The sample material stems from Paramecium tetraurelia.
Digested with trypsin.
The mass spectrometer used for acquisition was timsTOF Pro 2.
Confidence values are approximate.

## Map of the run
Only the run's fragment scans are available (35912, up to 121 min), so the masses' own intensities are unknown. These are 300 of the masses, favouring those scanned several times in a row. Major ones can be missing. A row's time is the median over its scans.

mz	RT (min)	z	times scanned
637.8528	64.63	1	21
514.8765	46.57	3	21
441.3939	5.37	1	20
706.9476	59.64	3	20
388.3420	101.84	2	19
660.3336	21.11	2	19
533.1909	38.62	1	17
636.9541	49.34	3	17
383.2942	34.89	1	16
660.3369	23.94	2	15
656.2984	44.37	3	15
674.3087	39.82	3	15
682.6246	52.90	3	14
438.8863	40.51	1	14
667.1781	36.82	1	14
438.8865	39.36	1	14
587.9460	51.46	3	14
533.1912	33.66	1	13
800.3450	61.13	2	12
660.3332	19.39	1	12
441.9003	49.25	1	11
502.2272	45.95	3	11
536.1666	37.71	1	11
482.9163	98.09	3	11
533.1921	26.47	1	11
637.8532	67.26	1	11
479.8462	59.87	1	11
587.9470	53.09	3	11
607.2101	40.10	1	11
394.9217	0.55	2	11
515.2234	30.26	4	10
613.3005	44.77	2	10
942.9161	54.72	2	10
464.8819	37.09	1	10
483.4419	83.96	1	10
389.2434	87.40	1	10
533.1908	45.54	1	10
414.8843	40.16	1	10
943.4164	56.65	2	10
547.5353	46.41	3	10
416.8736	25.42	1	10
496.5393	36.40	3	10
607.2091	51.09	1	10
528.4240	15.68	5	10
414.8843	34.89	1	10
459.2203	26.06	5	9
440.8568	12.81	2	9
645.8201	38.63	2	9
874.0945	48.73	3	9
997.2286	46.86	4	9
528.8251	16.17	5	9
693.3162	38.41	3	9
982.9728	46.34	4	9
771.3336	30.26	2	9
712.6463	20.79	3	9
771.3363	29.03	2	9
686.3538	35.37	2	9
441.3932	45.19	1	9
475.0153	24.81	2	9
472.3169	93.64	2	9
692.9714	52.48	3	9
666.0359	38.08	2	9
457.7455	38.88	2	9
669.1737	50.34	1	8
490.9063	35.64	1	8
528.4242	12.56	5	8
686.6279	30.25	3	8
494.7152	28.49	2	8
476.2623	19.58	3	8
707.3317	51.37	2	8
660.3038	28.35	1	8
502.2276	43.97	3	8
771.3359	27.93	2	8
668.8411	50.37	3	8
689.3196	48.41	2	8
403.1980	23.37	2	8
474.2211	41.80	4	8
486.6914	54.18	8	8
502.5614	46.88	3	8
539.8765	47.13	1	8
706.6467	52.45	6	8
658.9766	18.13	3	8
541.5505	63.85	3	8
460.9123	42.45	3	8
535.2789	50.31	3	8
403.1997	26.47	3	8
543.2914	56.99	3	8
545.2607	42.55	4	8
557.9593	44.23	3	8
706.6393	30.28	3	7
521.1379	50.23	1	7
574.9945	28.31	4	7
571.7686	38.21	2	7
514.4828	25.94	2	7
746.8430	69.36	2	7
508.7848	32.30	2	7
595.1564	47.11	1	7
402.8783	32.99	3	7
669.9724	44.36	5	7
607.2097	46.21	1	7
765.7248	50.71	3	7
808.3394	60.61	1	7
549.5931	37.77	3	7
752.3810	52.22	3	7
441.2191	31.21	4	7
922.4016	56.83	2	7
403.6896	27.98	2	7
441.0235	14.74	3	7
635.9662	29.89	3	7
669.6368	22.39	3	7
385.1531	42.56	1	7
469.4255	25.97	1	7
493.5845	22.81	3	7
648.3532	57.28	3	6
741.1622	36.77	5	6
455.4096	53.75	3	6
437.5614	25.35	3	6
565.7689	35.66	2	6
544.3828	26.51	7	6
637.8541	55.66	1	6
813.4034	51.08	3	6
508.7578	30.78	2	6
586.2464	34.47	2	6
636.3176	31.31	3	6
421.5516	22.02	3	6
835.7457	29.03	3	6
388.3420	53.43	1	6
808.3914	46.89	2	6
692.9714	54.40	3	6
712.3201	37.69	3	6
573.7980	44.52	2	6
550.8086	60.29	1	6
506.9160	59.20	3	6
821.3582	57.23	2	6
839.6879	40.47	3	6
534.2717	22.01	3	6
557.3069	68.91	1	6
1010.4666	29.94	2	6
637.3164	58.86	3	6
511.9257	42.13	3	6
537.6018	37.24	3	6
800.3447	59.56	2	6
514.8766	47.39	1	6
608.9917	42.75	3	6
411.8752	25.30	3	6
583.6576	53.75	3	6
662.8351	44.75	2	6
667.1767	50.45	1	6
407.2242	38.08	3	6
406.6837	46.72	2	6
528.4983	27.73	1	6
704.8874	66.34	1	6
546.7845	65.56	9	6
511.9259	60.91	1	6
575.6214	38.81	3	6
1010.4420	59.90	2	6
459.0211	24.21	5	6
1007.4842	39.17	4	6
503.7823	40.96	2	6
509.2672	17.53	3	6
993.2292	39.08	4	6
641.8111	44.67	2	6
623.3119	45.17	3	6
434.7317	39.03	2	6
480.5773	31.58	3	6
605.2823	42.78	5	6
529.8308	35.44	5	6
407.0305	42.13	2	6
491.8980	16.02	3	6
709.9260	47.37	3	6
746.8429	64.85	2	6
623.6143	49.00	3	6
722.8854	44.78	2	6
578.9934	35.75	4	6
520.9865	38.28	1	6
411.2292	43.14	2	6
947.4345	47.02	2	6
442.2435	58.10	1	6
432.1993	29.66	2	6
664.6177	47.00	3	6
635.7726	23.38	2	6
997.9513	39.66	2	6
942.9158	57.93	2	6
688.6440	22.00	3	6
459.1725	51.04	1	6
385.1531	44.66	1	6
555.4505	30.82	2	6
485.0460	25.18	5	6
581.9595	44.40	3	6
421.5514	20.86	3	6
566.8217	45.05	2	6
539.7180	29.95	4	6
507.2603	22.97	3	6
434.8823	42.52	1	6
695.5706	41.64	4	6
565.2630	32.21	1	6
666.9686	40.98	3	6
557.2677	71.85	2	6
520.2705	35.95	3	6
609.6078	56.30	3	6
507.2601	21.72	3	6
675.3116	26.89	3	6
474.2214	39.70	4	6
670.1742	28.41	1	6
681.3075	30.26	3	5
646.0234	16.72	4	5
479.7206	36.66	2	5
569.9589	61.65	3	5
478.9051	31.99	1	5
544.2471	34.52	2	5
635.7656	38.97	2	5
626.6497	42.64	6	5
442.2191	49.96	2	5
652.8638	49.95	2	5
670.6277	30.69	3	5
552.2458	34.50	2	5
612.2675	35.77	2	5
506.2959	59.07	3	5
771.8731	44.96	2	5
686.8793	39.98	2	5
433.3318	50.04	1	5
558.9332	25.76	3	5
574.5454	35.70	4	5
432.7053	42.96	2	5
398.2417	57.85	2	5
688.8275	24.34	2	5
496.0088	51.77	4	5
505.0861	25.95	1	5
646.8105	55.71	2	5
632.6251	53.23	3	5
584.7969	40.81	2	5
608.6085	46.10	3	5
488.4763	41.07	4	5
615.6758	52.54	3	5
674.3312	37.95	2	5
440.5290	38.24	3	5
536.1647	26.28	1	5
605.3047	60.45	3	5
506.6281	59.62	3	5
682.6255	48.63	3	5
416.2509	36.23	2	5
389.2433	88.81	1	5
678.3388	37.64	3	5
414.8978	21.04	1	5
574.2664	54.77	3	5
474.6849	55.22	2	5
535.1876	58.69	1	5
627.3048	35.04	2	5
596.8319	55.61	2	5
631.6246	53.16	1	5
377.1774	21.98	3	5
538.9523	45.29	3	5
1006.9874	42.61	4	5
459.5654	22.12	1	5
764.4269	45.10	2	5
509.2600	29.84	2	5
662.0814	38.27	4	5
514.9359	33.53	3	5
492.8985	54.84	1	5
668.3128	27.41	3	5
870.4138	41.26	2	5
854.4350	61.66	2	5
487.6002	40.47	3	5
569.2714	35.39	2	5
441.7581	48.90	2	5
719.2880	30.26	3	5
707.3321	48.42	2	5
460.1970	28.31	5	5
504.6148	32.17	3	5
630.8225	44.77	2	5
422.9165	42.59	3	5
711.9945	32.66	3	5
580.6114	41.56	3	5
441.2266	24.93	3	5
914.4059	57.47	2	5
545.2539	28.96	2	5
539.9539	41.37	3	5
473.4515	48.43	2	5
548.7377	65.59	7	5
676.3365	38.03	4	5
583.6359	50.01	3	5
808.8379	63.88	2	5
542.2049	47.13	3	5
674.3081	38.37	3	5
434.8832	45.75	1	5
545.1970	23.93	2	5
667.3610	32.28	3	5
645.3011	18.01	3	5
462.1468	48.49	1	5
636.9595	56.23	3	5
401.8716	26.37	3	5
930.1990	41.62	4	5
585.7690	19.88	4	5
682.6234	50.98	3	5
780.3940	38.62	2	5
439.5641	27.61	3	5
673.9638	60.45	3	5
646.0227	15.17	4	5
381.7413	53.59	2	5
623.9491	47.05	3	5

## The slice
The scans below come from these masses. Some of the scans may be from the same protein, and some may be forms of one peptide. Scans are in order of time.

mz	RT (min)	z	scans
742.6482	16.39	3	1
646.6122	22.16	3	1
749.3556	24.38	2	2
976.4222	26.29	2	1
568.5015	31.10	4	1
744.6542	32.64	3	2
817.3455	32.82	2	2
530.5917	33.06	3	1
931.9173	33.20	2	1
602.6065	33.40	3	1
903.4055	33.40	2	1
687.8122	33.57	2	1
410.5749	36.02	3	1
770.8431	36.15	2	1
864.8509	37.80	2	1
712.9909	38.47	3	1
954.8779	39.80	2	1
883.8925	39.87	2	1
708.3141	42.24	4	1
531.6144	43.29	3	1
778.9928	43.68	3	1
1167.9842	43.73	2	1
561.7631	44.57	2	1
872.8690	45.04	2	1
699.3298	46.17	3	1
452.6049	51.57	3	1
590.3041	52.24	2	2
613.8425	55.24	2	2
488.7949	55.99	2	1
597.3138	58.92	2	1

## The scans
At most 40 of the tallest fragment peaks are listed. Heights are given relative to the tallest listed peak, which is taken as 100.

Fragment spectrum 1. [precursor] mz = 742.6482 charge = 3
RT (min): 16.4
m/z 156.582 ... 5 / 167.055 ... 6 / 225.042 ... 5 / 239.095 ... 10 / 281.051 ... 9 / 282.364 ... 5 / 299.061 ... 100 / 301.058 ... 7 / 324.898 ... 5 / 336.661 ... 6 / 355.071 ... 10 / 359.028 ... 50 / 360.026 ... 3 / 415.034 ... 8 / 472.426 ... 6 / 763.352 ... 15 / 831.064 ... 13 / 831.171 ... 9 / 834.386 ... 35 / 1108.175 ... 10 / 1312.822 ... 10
Fragment annotation:
* 763.352 = y(6)
* 834.386 = y(7)
Top candidate: DKDC(cam)QDFSGTTHAAC(cam)QTQR, possible
Source protein: 51A surface protein (Q94710), if the peptide is right

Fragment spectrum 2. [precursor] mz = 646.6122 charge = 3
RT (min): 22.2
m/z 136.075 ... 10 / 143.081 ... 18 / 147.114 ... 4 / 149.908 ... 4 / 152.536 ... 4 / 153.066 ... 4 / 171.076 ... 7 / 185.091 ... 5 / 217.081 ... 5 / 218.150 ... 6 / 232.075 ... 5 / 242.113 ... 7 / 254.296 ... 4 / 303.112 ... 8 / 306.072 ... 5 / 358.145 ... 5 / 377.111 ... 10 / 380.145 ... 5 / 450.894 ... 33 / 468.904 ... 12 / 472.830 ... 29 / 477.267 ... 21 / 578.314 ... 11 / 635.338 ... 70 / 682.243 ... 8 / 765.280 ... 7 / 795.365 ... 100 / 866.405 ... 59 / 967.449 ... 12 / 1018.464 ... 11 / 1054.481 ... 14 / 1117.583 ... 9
Fragment annotation:
* 147.114 = y(1)
* 218.150 = y(2)
* 477.267 = y(5)
* 578.314 = y(6)
* 635.338 = y(7)
* 795.365 = y(8)
* 866.405 = y(9)
* 967.449 = y(10)
* 1054.481 = y(11)
* 143.081 = b(2)
* 303.112 = b(3)
* 682.243 = b(6)
* 765.280 = b(7)-18
* 217.081 = TD internal
* 232.075 = AC(cam) internal
* 377.111 = C(cam)TD internal
* 380.145 = TDY internal
* 136.075 = imm. Y
Top candidate: AAC(cam)TDYTTSTAC(cam)GTSTAAK, confident
Source protein: 51A surface protein (Q94710)

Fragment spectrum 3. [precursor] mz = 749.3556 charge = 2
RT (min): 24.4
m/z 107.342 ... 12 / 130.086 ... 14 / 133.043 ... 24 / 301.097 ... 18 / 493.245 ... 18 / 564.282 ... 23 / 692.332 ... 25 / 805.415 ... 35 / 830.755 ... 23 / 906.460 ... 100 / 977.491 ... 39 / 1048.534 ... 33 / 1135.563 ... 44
Fragment annotation:
* 493.245 = y(4)
* 692.332 = y(6)
* 805.415 = y(7)
* 906.460 = y(8)
* 977.491 = y(9)
* 1048.534 = y(10)
* 1135.563 = y(11)
* 130.086 = y(1)-17
* 133.043 = imm. C(cam)
Top candidate: TTC(cam)SAATIQASC(cam)VK, confident
Source protein: 51A surface protein (Q94710)

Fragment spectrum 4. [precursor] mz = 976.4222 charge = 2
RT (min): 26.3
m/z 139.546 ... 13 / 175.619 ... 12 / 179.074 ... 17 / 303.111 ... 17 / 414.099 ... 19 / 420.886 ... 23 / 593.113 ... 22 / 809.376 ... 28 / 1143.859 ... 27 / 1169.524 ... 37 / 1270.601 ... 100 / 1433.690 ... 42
Fragment annotation:
* 809.376 = y(8)
* 1169.524 = y(12)
* 1270.601 = y(13)
* 303.111 = b(3)
Top candidate: AAC(cam)TDYTTSTAC(cam)ATSTAAK, possible
Source protein: 51A surface protein (Q94710), if the peptide is right

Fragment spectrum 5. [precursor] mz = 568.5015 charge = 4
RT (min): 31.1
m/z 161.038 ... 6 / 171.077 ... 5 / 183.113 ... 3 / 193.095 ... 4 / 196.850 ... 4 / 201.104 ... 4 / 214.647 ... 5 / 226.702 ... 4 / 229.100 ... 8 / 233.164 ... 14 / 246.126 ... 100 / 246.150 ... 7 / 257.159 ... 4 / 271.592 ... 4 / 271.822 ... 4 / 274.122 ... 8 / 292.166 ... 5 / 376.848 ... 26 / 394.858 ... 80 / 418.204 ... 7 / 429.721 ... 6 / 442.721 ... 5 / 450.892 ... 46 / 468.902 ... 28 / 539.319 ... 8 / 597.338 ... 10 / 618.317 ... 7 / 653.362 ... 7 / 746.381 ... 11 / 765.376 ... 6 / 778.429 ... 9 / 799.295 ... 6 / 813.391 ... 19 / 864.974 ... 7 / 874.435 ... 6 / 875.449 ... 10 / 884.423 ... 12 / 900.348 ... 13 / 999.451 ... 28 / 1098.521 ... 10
Fragment annotation:
* 539.319 = y(4)
* 653.362 = y(5)
* 813.391 = y(6)
* 884.423 = y(7)
* 442.721 = y(7)(2+)
* 999.451 = y(8)
* 1098.521 = y(9)
* 274.122 = b(2)
* 246.126 = a(2)
Top candidate: C(cam)ITDGTHC(cam)VEVDAC(cam)NTYKK, probable
Source protein: 51A surface protein (Q94710)

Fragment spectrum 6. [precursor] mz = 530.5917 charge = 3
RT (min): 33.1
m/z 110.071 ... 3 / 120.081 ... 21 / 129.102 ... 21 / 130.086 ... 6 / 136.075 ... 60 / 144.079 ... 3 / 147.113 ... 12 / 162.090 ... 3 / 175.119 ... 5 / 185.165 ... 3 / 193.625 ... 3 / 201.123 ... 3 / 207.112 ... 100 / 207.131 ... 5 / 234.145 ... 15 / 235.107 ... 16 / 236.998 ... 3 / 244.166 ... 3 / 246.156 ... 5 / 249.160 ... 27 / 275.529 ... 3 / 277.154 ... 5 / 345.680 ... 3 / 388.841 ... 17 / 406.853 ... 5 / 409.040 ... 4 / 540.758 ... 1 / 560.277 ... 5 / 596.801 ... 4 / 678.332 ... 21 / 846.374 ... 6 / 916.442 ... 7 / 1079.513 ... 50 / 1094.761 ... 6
Fragment annotation:
* 147.113 = y(1)
* 234.145 = y(2)
* 916.442 = y(8)
* 1079.513 = y(9)
* 596.801 = y(10)(2+)
* 678.332 = y(11)(2+)
* 235.107 = b(2)
* 129.102 = y(1)-18
* 130.086 = y(1)-17
* 207.112 = a(2)
* 249.160 = YI-28 internal
* 277.154 = YI internal
* 120.081 = imm. F
* 136.075 = imm. Y
Top candidate: SFYIYGRPENESK, confident
Source protein: Uncharacterized protein (GSPATT00029681001, A0BKI3)

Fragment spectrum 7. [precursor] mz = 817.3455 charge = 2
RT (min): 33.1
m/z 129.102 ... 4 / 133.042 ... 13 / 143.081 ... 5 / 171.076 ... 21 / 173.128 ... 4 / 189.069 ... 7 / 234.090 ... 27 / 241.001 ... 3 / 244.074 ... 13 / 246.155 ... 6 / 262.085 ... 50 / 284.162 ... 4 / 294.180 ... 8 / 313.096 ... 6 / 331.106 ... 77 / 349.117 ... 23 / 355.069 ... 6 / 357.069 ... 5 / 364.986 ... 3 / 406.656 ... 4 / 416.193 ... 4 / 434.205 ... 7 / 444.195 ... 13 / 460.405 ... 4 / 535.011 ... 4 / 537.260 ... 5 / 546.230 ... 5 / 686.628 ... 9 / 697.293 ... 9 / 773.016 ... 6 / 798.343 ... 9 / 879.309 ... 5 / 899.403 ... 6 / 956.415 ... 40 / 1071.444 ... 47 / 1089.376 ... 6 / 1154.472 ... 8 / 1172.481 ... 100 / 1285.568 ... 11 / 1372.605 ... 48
Fragment annotation:
* 294.180 = y(2)
* 537.260 = y(4)
* 697.293 = y(5)
* 798.343 = y(6)
* 899.403 = y(7)
* 956.415 = y(8)
* 1071.444 = y(9)
* 1172.481 = y(10)
* 1285.568 = y(11)
* 1372.605 = y(12)
* 262.085 = b(2)
* 349.117 = b(3)
* 129.102 = y(1)-18
* 1154.472 = y(10)-18
* 244.074 = b(2)-18
* 331.106 = b(3)-18
* 444.195 = b(4)-18
* 133.042 = a(1)
* 234.090 = a(2)
Top candidate: C(cam)TSITDGTTC(cam)QDFK, confident
Source protein: 51A surface protein (Q94710)

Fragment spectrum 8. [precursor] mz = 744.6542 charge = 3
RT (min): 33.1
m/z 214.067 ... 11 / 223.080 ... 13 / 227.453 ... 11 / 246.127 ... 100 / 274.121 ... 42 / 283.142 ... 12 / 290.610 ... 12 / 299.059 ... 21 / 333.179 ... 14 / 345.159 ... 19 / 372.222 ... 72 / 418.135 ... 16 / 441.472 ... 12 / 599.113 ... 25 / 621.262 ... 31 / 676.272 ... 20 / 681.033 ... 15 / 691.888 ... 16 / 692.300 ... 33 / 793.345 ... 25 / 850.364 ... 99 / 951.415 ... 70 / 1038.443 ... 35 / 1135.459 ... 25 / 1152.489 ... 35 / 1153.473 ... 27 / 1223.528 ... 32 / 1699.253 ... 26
Fragment annotation:
* 333.179 = y(2)
* 621.262 = y(4)
* 692.300 = y(5)
* 793.345 = y(6)
* 850.364 = y(7)
* 951.415 = y(8)
* 1038.443 = y(9)
* 1152.489 = y(10)
* 1223.528 = y(11)
* 274.121 = b(2)
* 345.159 = b(3)
* 1135.459 = y(10)-17
* 676.272 = b(6)-17
* 246.127 = a(2)
Top candidate: C(cam)IAYNAGC(cam)VANSTGTAC(cam)QE(cam)K, likely
Source protein: 51A surface protein (Q94710), if the peptide is right

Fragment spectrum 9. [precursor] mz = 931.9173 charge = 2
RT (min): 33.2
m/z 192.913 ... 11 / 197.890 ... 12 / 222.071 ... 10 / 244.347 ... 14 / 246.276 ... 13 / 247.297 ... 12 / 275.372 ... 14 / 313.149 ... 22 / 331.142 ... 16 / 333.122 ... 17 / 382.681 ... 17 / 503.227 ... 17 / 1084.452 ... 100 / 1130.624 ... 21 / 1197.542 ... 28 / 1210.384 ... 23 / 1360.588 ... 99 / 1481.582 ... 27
Fragment annotation:
* 1084.452 = y(9)
* 1197.542 = y(10)
* 1360.588 = y(11)
* 333.122 = b(3)
* 503.227 = b(5)
* 331.142 = C(cam)AV internal
Top candidate: ATC(cam)AVYLTQD(cam)SC(cam)TTSK, unlikely
Source protein: 51A surface protein (Q94710), if the peptide is right

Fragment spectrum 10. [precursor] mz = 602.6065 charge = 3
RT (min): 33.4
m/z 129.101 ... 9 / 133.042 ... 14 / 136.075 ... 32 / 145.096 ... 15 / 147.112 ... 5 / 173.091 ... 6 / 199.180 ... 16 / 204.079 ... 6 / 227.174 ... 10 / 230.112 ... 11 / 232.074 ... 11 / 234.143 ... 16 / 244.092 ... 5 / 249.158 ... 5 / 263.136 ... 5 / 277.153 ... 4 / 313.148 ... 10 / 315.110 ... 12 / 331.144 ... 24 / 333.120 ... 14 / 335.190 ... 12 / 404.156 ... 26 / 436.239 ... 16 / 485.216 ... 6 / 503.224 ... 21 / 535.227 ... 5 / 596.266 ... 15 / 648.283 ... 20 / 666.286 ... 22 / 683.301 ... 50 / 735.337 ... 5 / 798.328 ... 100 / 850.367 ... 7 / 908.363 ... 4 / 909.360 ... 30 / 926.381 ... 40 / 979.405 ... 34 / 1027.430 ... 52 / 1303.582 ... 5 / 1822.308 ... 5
Fragment annotation:
* 147.112 = y(1)
* 234.143 = y(2)
* 335.190 = y(3)
* 436.239 = y(4)
* 596.266 = y(5)
* 683.301 = y(6)
* 798.328 = y(7)
* 926.381 = y(8)
* 1027.430 = y(9)
* 1303.582 = y(11)
* 173.091 = b(2)
* 333.120 = b(3)
* 404.156 = b(4)
* 503.224 = b(5)
* 666.286 = b(6)
* 129.101 = y(1)-18
* 908.363 = y(8)-18
* 909.360 = y(8)-17
* 315.110 = b(3)-18
* 485.216 = b(5)-18
* 145.096 = a(2)
* 204.079 = C(cam)A-28 internal
* 230.112 = TQ internal
* 232.074 = C(cam)A internal
* 244.092 = QD internal
* 249.158 = YL-28 internal
* 263.136 = VY internal
* 277.153 = YL internal
* 331.144 = C(cam)AV internal
* 133.042 = imm. C(cam)
* 136.075 = imm. Y
Top candidate: ATC(cam)AVYLTQDSC(cam)TTSK, confident
Source protein: 51A surface protein (Q94710)

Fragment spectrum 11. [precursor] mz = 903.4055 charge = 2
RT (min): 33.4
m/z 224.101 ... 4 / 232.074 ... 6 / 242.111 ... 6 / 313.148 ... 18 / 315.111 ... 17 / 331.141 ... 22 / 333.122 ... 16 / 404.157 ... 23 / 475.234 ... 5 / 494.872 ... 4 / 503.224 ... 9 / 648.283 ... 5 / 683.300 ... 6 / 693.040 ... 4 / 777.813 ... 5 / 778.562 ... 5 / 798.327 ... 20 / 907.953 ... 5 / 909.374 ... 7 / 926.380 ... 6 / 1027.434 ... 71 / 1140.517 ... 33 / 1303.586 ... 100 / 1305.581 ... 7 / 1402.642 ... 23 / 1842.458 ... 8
The same neutral mass as scan 10, at another charge and at about the same time. Recurring here: that scan's b(3), b(4), b(5), y(6), y(7), y(8), y(9) and y(11).
Fragment annotation:
* 683.300 = y(6)
* 798.327 = y(7)
* 926.380 = y(8)
* 1027.434 = y(9)
* 1140.517 = y(10)
* 1303.586 = y(11)
* 1402.642 = y(12)
* 333.122 = b(3)
* 404.157 = b(4)
* 503.224 = b(5)
* 315.111 = b(3)-18
* 648.283 = b(6)-18
* 475.234 = a(5)
* 232.074 = C(cam)A internal
* 331.141 = C(cam)AV internal
Top candidate: ATC(cam)AVYLTQDSC(cam)TTSK, confident
Source protein: 51A surface protein (Q94710)

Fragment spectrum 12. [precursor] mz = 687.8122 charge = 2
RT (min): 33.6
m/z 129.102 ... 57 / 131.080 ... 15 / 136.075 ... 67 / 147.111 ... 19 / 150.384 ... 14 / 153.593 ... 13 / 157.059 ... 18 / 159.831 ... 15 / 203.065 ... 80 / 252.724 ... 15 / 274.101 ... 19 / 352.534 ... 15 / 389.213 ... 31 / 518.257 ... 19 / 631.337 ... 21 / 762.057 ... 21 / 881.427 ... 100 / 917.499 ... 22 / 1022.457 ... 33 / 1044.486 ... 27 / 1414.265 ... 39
Fragment annotation:
* 147.111 = y(1)
* 389.213 = y(3)
* 518.257 = y(4)
* 631.337 = y(5)
* 881.427 = y(7)
* 1044.486 = y(8)
* 203.065 = b(2)
* 274.101 = b(3)
* 129.102 = y(1)-18
* 136.075 = imm. Y
Top candidate: SDAGYSYLENQK, confident
Source protein: NADH dehydrogenase [ubiquinone] 1 beta subcomplex subunit 9 (GSPATT00025169001, A0EAW8)

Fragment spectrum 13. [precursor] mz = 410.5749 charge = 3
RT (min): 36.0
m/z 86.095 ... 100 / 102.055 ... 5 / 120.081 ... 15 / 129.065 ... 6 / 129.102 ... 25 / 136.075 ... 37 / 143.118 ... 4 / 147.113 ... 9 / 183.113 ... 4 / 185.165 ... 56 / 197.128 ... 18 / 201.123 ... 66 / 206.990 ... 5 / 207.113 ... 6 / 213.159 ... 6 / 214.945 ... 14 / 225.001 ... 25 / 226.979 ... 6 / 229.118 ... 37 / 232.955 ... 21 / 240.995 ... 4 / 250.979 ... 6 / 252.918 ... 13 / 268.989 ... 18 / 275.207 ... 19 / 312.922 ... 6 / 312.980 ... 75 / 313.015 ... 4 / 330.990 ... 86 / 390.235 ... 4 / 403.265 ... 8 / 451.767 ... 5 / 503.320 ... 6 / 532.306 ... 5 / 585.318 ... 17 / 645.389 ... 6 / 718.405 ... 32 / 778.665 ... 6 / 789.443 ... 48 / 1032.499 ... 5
Fragment annotation:
* 147.113 = y(1)
* 275.207 = y(2)
* 390.235 = y(3)
* 503.320 = y(4)
* 718.405 = y(6)
* 789.443 = y(7)
* 451.767 = y(8)(2+)
* 213.159 = b(2)
* 129.102 = y(1)-18
* 185.165 = a(2)
* 86.095 = imm. L/I
Top candidate: VIDLASQIDKK, confident
Source protein: Uncharacterized protein (GSPATT00029681001, A0BKI3)

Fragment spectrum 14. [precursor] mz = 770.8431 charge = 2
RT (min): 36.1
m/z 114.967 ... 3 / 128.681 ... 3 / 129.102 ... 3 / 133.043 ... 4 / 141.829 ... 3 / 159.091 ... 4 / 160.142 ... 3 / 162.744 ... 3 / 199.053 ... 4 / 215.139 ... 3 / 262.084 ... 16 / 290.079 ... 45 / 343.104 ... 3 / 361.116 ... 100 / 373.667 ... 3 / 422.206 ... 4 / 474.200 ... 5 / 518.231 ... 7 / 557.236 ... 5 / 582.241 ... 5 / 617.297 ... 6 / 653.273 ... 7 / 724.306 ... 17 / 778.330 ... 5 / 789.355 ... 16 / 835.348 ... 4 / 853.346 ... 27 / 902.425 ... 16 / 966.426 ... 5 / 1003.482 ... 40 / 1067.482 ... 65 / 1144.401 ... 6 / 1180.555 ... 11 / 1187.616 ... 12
Fragment annotation:
* 422.206 = y(3)
* 582.241 = y(4)
* 653.273 = y(5)
* 724.306 = y(6)
* 853.346 = y(7)
* 966.426 = y(8)
* 1067.482 = y(9)
* 1180.555 = y(10)
* 290.079 = b(2)
* 361.116 = b(3)
* 474.200 = b(4)
* 129.102 = y(1)-18
* 789.355 = y(7)-64
* 835.348 = y(7)-18
* 1003.482 = y(9)-64
* 617.297 = y(11)-18(2+)
* 343.104 = b(3)-18
* 557.236 = b(5)-18
* 133.043 = a(1)
* 262.084 = a(2)
* 215.139 = IT internal
Top candidate: C(cam)EAITIEAAC(cam)QM(ox)K, confident
Source protein: 51A surface protein (Q94710)

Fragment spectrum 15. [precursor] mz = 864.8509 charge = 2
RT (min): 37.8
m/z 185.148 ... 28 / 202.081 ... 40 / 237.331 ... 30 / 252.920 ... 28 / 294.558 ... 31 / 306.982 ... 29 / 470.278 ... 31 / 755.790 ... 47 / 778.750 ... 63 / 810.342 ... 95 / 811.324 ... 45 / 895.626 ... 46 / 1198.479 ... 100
Fragment annotation:
* 810.342 = y(6)
* 1198.479 = y(9)
* 202.081 = b(2)
* 755.790 = y(12)-17(2+)
Top candidate: NSSNQDC(cam)IWDTTC(cam)K, possible
Source protein: 51A surface protein (Q94710), if the peptide is right

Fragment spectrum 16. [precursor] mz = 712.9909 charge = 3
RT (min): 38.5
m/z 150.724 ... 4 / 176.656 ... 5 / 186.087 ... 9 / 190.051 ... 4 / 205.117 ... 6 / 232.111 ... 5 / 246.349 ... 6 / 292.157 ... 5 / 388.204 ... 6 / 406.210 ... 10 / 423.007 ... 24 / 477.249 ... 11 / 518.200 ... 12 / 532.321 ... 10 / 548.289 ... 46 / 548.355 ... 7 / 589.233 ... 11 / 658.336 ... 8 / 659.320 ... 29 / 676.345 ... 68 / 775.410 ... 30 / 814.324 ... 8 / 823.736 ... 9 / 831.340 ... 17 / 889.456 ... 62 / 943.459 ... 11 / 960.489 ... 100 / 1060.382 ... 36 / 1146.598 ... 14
Fragment annotation:
* 406.210 = y(3)
* 477.249 = y(4)
* 548.289 = y(5)
* 676.345 = y(6)
* 775.410 = y(7)
* 388.204 = y(7)(2+)
* 889.456 = y(8)
* 960.489 = y(9)
* 1146.598 = y(11)
* 518.200 = b(6)
* 589.233 = b(7)
* 831.340 = b(10)
* 659.320 = y(6)-17
* 943.459 = y(9)-17
* 814.324 = b(10)-17
* 1060.382 = b(12)-18
* 186.087 = AN internal
Top candidate: SGGGC(cam)VANGAC(cam)SVANVQAAC(cam)VK, confident
Source protein: 51A surface protein (Q94710)

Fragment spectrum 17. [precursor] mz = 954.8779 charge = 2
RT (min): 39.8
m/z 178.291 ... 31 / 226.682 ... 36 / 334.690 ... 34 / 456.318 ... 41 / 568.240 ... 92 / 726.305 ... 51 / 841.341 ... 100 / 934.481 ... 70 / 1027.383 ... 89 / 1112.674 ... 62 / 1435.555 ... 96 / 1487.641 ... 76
Fragment annotation:
* 568.240 = y(5)
* 726.305 = y(7)
* 841.341 = y(8)
* 1435.555 = y(12)
Top candidate: NSSGQTC(cam)FWDSASSSC(cam)K, probable
Source protein: 51A surface protein (Q94710)

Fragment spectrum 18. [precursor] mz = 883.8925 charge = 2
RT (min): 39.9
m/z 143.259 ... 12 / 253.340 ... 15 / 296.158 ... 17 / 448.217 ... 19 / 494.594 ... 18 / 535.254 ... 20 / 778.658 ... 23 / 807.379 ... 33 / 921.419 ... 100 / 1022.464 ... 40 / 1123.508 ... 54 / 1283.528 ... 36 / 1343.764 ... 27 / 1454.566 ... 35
Fragment annotation:
* 535.254 = y(4)
* 807.379 = y(7)
* 921.419 = y(8)
* 1022.464 = y(9)
* 1123.508 = y(10)
* 1283.528 = y(11)
* 296.158 = b(3)
* 1454.566 = y(13)-17
Top candidate: (pyro)-QAISTC(cam)TTNGTNC(cam)VTR, probable
Source protein: 51A surface protein (Q94710)

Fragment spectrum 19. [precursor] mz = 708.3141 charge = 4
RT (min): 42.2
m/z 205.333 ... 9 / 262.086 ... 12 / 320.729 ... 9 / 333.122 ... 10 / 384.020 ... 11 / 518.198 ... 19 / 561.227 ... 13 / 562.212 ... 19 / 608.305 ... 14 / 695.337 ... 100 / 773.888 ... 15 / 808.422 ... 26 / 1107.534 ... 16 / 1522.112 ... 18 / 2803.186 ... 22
Fragment annotation:
* 608.305 = y(5)
* 695.337 = y(6)
* 808.422 = y(7)
* 262.086 = b(2)
* 333.122 = b(3)
* 518.198 = b(5)
Top candidate: TC(cam)ANAPTTNNTHDLC(cam)TSYLSTC(cam)TVK, probable
Source protein: 51A surface protein (Q94710)

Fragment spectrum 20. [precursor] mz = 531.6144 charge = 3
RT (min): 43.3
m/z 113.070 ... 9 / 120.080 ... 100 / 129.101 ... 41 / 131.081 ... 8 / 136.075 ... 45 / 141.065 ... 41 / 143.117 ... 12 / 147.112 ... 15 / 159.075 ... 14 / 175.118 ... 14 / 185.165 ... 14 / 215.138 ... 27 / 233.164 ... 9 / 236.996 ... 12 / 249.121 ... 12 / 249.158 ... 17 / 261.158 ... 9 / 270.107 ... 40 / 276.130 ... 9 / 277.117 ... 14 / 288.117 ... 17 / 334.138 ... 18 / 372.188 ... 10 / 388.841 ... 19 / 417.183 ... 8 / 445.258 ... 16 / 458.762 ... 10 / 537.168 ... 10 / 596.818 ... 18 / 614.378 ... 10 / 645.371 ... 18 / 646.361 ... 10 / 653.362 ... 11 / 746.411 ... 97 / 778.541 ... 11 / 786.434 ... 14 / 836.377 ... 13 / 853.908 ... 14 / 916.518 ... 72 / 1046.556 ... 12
Fragment annotation:
* 147.112 = y(1)
* 645.371 = y(6)
* 746.411 = y(7)
* 916.518 = y(9)
* 458.762 = y(9)(2+)
* 596.818 = y(11)(2+)
* 653.362 = y(12)(2+)
* 159.075 = b(2)
* 288.117 = b(3)
* 129.101 = y(1)-18
* 141.065 = b(2)-18
* 270.107 = b(3)-18
* 131.081 = a(2)
* 215.138 = LT internal
* 233.164 = IF-28 internal
* 249.121 = FE-28 internal
* 261.158 = IF internal
* 277.117 = FE internal
* 334.138 = FEG internal
* 120.080 = imm. F
Top candidate: GTEIFEGLTTGRPSK, confident
Source protein: NADH dehydrogenase [ubiquinone] 1 beta subcomplex subunit 9 (GSPATT00025169001, A0EAW8)

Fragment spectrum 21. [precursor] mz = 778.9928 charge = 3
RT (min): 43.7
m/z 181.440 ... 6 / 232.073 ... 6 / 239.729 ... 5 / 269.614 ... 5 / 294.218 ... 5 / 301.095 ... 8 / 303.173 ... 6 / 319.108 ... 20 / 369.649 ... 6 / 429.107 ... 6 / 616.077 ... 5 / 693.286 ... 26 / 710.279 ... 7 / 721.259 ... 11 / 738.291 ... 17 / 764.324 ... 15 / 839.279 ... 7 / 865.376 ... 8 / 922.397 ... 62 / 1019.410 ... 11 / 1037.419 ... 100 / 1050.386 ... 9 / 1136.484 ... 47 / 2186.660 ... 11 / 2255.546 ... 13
Fragment annotation:
* 693.286 = y(5)
* 764.324 = y(6)
* 865.376 = y(7)
* 922.397 = y(8)
* 1037.419 = y(9)
* 1136.484 = y(10)
* 319.108 = b(3)
* 738.291 = b(7)
* 1019.410 = y(9)-18
* 301.095 = b(3)-18
* 721.259 = b(7)-17
* 232.073 = AC(cam) internal
Top candidate: C(cam)SAYNAAC(cam)TSLVDGTAC(cam)QEEK, probable
Source protein: 51A surface protein (Q94710)

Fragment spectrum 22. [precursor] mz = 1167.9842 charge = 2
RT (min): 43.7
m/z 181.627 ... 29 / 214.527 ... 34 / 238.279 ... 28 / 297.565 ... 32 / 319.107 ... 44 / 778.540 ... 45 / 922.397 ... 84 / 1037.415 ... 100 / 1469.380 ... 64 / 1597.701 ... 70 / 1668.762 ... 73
Same neutral mass as scan 21, at another charge and at about the same time. Recurring here: scan 21's b(3), y(8) and y(9).
Fragment annotation:
* 922.397 = y(8)
* 1037.415 = y(9)
* 1597.701 = y(14)
* 319.107 = b(3)
Top candidate: C(cam)SAYNAAC(cam)TSLVDGTAC(cam)QEEK, possible
Source protein: 51A surface protein (Q94710), if the peptide is right

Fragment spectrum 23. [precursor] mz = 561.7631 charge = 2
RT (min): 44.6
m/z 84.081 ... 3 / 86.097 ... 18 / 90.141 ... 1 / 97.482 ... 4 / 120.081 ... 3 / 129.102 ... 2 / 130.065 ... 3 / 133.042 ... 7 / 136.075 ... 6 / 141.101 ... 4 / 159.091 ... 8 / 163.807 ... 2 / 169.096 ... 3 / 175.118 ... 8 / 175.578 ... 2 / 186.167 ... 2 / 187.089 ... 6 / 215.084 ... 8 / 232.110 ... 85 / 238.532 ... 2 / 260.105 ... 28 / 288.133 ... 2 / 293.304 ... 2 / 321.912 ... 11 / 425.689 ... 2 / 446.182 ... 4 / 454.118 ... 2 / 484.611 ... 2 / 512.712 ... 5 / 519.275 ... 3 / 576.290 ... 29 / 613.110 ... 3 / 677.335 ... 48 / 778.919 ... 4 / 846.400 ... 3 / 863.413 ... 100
Fragment annotation:
* 175.118 = y(1)
* 576.290 = y(5)
* 677.335 = y(6)
* 863.413 = y(7)
* 260.105 = b(2)
* 446.182 = b(3)
* 133.042 = a(1)
* 232.110 = a(2)
* 288.133 = WT internal
* 86.097 = imm. L/I
* 159.091 = imm. W
Top candidate: C(cam)VWTGLAC(cam)R, confident
Source protein: 51A surface protein (Q94710)

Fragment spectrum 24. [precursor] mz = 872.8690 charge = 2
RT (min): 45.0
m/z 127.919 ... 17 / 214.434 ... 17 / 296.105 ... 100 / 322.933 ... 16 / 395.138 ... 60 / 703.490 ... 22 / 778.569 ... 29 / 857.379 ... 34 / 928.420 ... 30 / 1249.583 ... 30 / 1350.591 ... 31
Fragment annotation:
* 857.379 = y(8)
* 928.420 = y(9)
* 1350.591 = y(13)
* 395.138 = b(3)
* 296.105 = a(2)
Top candidate: C(cam)YATSSFASGAC(cam)TSFK, possible
Source protein: 51A surface protein (Q94710), if the peptide is right

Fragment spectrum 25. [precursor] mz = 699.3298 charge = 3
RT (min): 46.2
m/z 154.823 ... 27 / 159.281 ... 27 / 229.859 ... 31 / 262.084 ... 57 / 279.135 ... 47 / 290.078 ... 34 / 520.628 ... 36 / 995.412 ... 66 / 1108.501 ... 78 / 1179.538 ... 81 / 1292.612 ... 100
Fragment annotation:
* 995.412 = y(8)
* 1108.501 = y(9)
* 1179.538 = y(10)
* 1292.612 = y(11)
* 262.084 = b(2)
* 290.078 = C(cam)E internal
Top candidate: TC(cam)ENSLVLAIC(cam)DKDTSNR, probable
Source protein: 51A surface protein (Q94710)

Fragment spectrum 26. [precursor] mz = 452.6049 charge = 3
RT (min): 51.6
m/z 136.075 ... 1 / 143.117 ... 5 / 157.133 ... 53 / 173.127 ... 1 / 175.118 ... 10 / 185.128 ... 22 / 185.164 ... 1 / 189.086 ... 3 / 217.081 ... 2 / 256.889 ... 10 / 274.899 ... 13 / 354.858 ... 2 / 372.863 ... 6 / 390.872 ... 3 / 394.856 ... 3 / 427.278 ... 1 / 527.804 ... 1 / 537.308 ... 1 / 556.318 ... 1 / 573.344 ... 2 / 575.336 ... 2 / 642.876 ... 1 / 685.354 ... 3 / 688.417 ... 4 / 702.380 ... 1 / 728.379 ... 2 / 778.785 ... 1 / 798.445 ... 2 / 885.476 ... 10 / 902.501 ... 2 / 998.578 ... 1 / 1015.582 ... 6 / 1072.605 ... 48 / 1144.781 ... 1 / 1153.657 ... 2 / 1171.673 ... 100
Fragment annotation:
* 175.118 = y(1)
* 573.344 = y(4)
* 702.380 = y(5)
* 902.501 = y(7)
* 1015.582 = y(8)
* 1072.605 = y(9)
* 1171.673 = y(10)
* 642.876 = y(11)(2+)
* 185.128 = b(2)
* 427.278 = y(3)-17
* 556.318 = y(4)-17
* 685.354 = y(5)-17
* 798.445 = y(6)-17
* 885.476 = y(7)-17
* 527.804 = y(9)-18(2+)
* 1153.657 = y(10)-18
* 157.133 = a(2)
Top candidate: AIVGISLEEIRR, confident
Source protein: Large ribosomal subunit protein eL24-related N-terminal domain-containing protein (GSPATT00038066001, A0CFQ8)

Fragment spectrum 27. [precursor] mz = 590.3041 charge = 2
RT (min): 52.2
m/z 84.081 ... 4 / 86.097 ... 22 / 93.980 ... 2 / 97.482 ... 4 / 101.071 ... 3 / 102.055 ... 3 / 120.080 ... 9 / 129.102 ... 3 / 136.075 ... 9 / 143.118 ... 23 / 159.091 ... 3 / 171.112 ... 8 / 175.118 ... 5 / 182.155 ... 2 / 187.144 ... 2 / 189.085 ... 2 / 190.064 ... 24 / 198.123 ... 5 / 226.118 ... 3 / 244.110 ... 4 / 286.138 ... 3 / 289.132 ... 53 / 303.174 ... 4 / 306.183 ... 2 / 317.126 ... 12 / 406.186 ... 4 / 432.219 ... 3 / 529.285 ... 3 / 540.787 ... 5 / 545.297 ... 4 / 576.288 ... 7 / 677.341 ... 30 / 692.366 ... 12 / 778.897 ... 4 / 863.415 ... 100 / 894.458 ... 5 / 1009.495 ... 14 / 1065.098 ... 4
Fragment annotation:
* 175.118 = y(1)
* 303.174 = y(2)
* 432.219 = y(3)
* 545.297 = y(4)
* 692.366 = y(5)
* 894.458 = y(7)
* 1009.495 = y(8)
* 171.112 = b(2)
* 286.138 = b(3)
* 143.118 = a(2)
* 86.097 = imm. L/I
* 101.071 = imm. Q
* 102.055 = imm. E
* 120.080 = imm. F
Top candidate: GIDTTFLEQR, confident
Source protein: Nucleolar GTP-binding protein 1 (ngp_A80, Q3SDT0)

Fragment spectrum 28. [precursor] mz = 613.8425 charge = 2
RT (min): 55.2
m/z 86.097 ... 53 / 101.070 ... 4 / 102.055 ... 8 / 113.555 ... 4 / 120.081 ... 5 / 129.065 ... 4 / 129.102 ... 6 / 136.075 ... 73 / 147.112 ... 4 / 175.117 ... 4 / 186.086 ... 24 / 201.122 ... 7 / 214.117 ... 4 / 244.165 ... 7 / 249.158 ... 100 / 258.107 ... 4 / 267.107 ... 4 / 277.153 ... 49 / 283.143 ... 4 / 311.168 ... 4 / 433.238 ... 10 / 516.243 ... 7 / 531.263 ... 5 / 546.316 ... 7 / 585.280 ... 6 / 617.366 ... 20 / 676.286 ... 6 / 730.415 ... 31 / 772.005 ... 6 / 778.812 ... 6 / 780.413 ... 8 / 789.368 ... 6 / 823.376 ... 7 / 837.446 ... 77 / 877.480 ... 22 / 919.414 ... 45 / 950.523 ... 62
Fragment annotation:
* 147.112 = y(1)
* 433.238 = y(4)
* 546.316 = y(5)
* 617.366 = y(6)
* 780.413 = y(7)
* 837.446 = y(8)
* 950.523 = y(9)
* 277.153 = b(2)
* 129.102 = y(1)-18
* 201.122 = y(2)-17
* 877.480 = b(8)-18
* 249.158 = a(2)
* 186.086 = NA internal
* 86.097 = imm. L/I
* 136.075 = imm. Y
Top candidate: YLIGYALTNAK, confident
Source protein: Uncharacterized protein (GSPATT00029681001, A0BKI3)

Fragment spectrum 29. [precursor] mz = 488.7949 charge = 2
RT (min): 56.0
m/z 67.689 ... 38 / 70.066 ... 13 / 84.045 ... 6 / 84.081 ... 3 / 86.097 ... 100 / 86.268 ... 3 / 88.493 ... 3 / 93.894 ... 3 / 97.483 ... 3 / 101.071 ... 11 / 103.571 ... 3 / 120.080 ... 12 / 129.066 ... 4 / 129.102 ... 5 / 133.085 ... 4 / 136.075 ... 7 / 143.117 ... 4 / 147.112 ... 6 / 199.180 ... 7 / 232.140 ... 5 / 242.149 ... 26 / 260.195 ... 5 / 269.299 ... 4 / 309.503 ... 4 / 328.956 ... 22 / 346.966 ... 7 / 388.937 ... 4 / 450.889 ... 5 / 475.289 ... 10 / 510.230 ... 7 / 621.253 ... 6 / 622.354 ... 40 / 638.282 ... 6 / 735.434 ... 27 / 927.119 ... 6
Fragment annotation:
* 147.112 = y(1)
* 260.195 = y(2)
* 475.289 = y(4)
* 622.354 = y(5)
* 735.434 = y(6)
* 129.066 = b(2)
* 242.149 = b(3)
* 129.102 = y(1)-18
* 101.071 = a(2)
* 84.045 = imm. Q-17
* 84.081 = imm. K-17
* 86.097 = imm. L/I
* 120.080 = imm. F
Top candidate: AGLLFSQLK, probable
Source protein: Uncharacterized protein (GSPATT00001256001, A0CW87)

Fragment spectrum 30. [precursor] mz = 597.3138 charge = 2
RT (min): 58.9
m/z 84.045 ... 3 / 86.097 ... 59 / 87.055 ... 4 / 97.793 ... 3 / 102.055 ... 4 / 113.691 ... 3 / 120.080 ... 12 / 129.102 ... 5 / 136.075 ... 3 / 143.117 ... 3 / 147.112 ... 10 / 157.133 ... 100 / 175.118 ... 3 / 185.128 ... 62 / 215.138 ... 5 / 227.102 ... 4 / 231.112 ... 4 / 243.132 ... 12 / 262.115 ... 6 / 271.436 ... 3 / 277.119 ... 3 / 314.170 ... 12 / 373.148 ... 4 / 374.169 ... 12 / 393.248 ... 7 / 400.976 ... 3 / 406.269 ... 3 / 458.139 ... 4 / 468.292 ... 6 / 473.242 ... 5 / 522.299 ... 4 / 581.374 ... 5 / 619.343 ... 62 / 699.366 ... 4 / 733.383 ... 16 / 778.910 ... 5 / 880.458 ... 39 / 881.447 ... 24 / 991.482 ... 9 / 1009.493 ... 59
Fragment annotation:
* 147.112 = y(1)
* 393.248 = y(3)
* 619.343 = y(5)
* 733.383 = y(6)
* 880.458 = y(7)
* 1009.493 = y(8)
* 185.128 = b(2)
* 314.170 = b(3)
* 129.102 = y(1)-18
* 991.482 = y(8)-18
* 157.133 = a(2)
* 215.138 = LE-28 internal
* 227.102 = PE internal
* 243.132 = LE internal
* 262.115 = FN internal
* 277.119 = EF internal
* 374.169 = PEF internal
* 84.045 = imm. E-18
* 86.097 = imm. L/I
* 87.055 = imm. N
* 102.055 = imm. E
* 120.080 = imm. F
Top candidate: ALEFNPEFVK, confident
Source protein: Uncharacterized protein (GSPATT00001256001, A0CW87)

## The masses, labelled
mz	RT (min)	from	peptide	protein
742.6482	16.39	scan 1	DKDC(cam)QDFSGTTHAAC(cam)QTQR (uncertain)	51A surface protein (Q94710), if the peptide is right
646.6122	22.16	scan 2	AAC(cam)TDYTTSTAC(cam)GTSTAAK	51A surface protein (Q94710)
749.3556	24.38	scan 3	TTC(cam)SAATIQASC(cam)VK	51A surface protein (Q94710)
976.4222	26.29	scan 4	AAC(cam)TDYTTSTAC(cam)ATSTAAK (uncertain)	51A surface protein (Q94710), if the peptide is right
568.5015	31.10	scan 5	C(cam)ITDGTHC(cam)VEVDAC(cam)NTYKK	51A surface protein (Q94710)
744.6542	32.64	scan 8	C(cam)IAYNAGC(cam)VANSTGTAC(cam)QE(cam)K (uncertain)	51A surface protein (Q94710), if the peptide is right
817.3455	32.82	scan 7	C(cam)TSITDGTTC(cam)QDFK	51A surface protein (Q94710)
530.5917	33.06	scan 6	SFYIYGRPENESK	Uncharacterized protein (A0BKI3)
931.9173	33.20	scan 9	ATC(cam)AVYLTQD(cam)SC(cam)TTSK (only a guess)	51A surface protein (Q94710), if the peptide is right
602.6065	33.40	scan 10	ATC(cam)AVYLTQDSC(cam)TTSK	51A surface protein (Q94710)
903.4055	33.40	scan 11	ATC(cam)AVYLTQDSC(cam)TTSK	51A surface protein (Q94710)
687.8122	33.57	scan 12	SDAGYSYLENQK	NADH dehydrogenase [ubiquinone] 1 beta subcomplex subunit 9 (A0EAW8)
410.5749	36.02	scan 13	VIDLASQIDKK	Uncharacterized protein (A0BKI3)
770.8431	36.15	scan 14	C(cam)EAITIEAAC(cam)QM(ox)K	51A surface protein (Q94710)
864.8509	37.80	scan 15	NSSNQDC(cam)IWDTTC(cam)K (uncertain)	51A surface protein (Q94710), if the peptide is right
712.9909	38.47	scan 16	SGGGC(cam)VANGAC(cam)SVANVQAAC(cam)VK	51A surface protein (Q94710)
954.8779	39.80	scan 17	NSSGQTC(cam)FWDSASSSC(cam)K	51A surface protein (Q94710)
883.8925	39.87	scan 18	(pyro)-QAISTC(cam)TTNGTNC(cam)VTR	51A surface protein (Q94710)
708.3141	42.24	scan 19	TC(cam)ANAPTTNNTHDLC(cam)TSYLSTC(cam)TVK	51A surface protein (Q94710)
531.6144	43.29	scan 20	GTEIFEGLTTGRPSK	NADH dehydrogenase [ubiquinone] 1 beta subcomplex subunit 9 (A0EAW8)
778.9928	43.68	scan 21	C(cam)SAYNAAC(cam)TSLVDGTAC(cam)QEEK	51A surface protein (Q94710)
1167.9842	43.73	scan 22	C(cam)SAYNAAC(cam)TSLVDGTAC(cam)QEEK (uncertain)	51A surface protein (Q94710), if the peptide is right
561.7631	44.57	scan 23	C(cam)VWTGLAC(cam)R	51A surface protein (Q94710)
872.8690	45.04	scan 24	C(cam)YATSSFASGAC(cam)TSFK (uncertain)	51A surface protein (Q94710), if the peptide is right
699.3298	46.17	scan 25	TC(cam)ENSLVLAIC(cam)DKDTSNR	51A surface protein (Q94710)
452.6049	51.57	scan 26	AIVGISLEEIRR	Large ribosomal subunit protein eL24-related N-terminal domain-containing protein (A0CFQ8)
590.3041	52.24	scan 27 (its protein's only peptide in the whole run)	GIDTTFLEQR	Nucleolar GTP-binding protein 1 (Q3SDT0) (rests on one peptide)
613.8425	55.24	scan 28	YLIGYALTNAK	Uncharacterized protein (A0BKI3)
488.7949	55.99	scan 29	AGLLFSQLK	Uncharacterized protein (A0CW87)
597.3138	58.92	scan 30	ALEFNPEFVK	Uncharacterized protein (A0CW87)

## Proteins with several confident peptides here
- Scans 2, 3, 5, 7, 10, 11, 14, 16, 17, 18, 19, 21, 23 and 25: 13 peptides of 51A surface protein (Q94710). These scans cover residues 124-142, 270-283, 326-347, 364-388, 446-462, 499-516, 565-577, 815-823, 1118-1133, 1262-1280, 1455-1475, 1530-1543 and 2090-2105 of its 2717 residues. Scans 1, 4, 8, 9, 15, 22 and 24 may belong here too.
- Scans 6, 13 and 28: 3 peptides of Uncharacterized protein (GSPATT00029681001, A0BKI3). These scans cover residues 260-270, 289-301 and 691-701 of its 723 residues.
- Scans 12 and 20: 2 peptides of NADH dehydrogenase [ubiquinone] 1 beta subcomplex subunit 9 (GSPATT00025169001, A0EAW8). These scans cover residues 36-50 and 142-153 of its 173 residues.
- Scans 29 and 30: 2 peptides of Uncharacterized protein (GSPATT00001256001, A0CW87). These scans cover residues 45-53 and 103-112 of its 207 residues.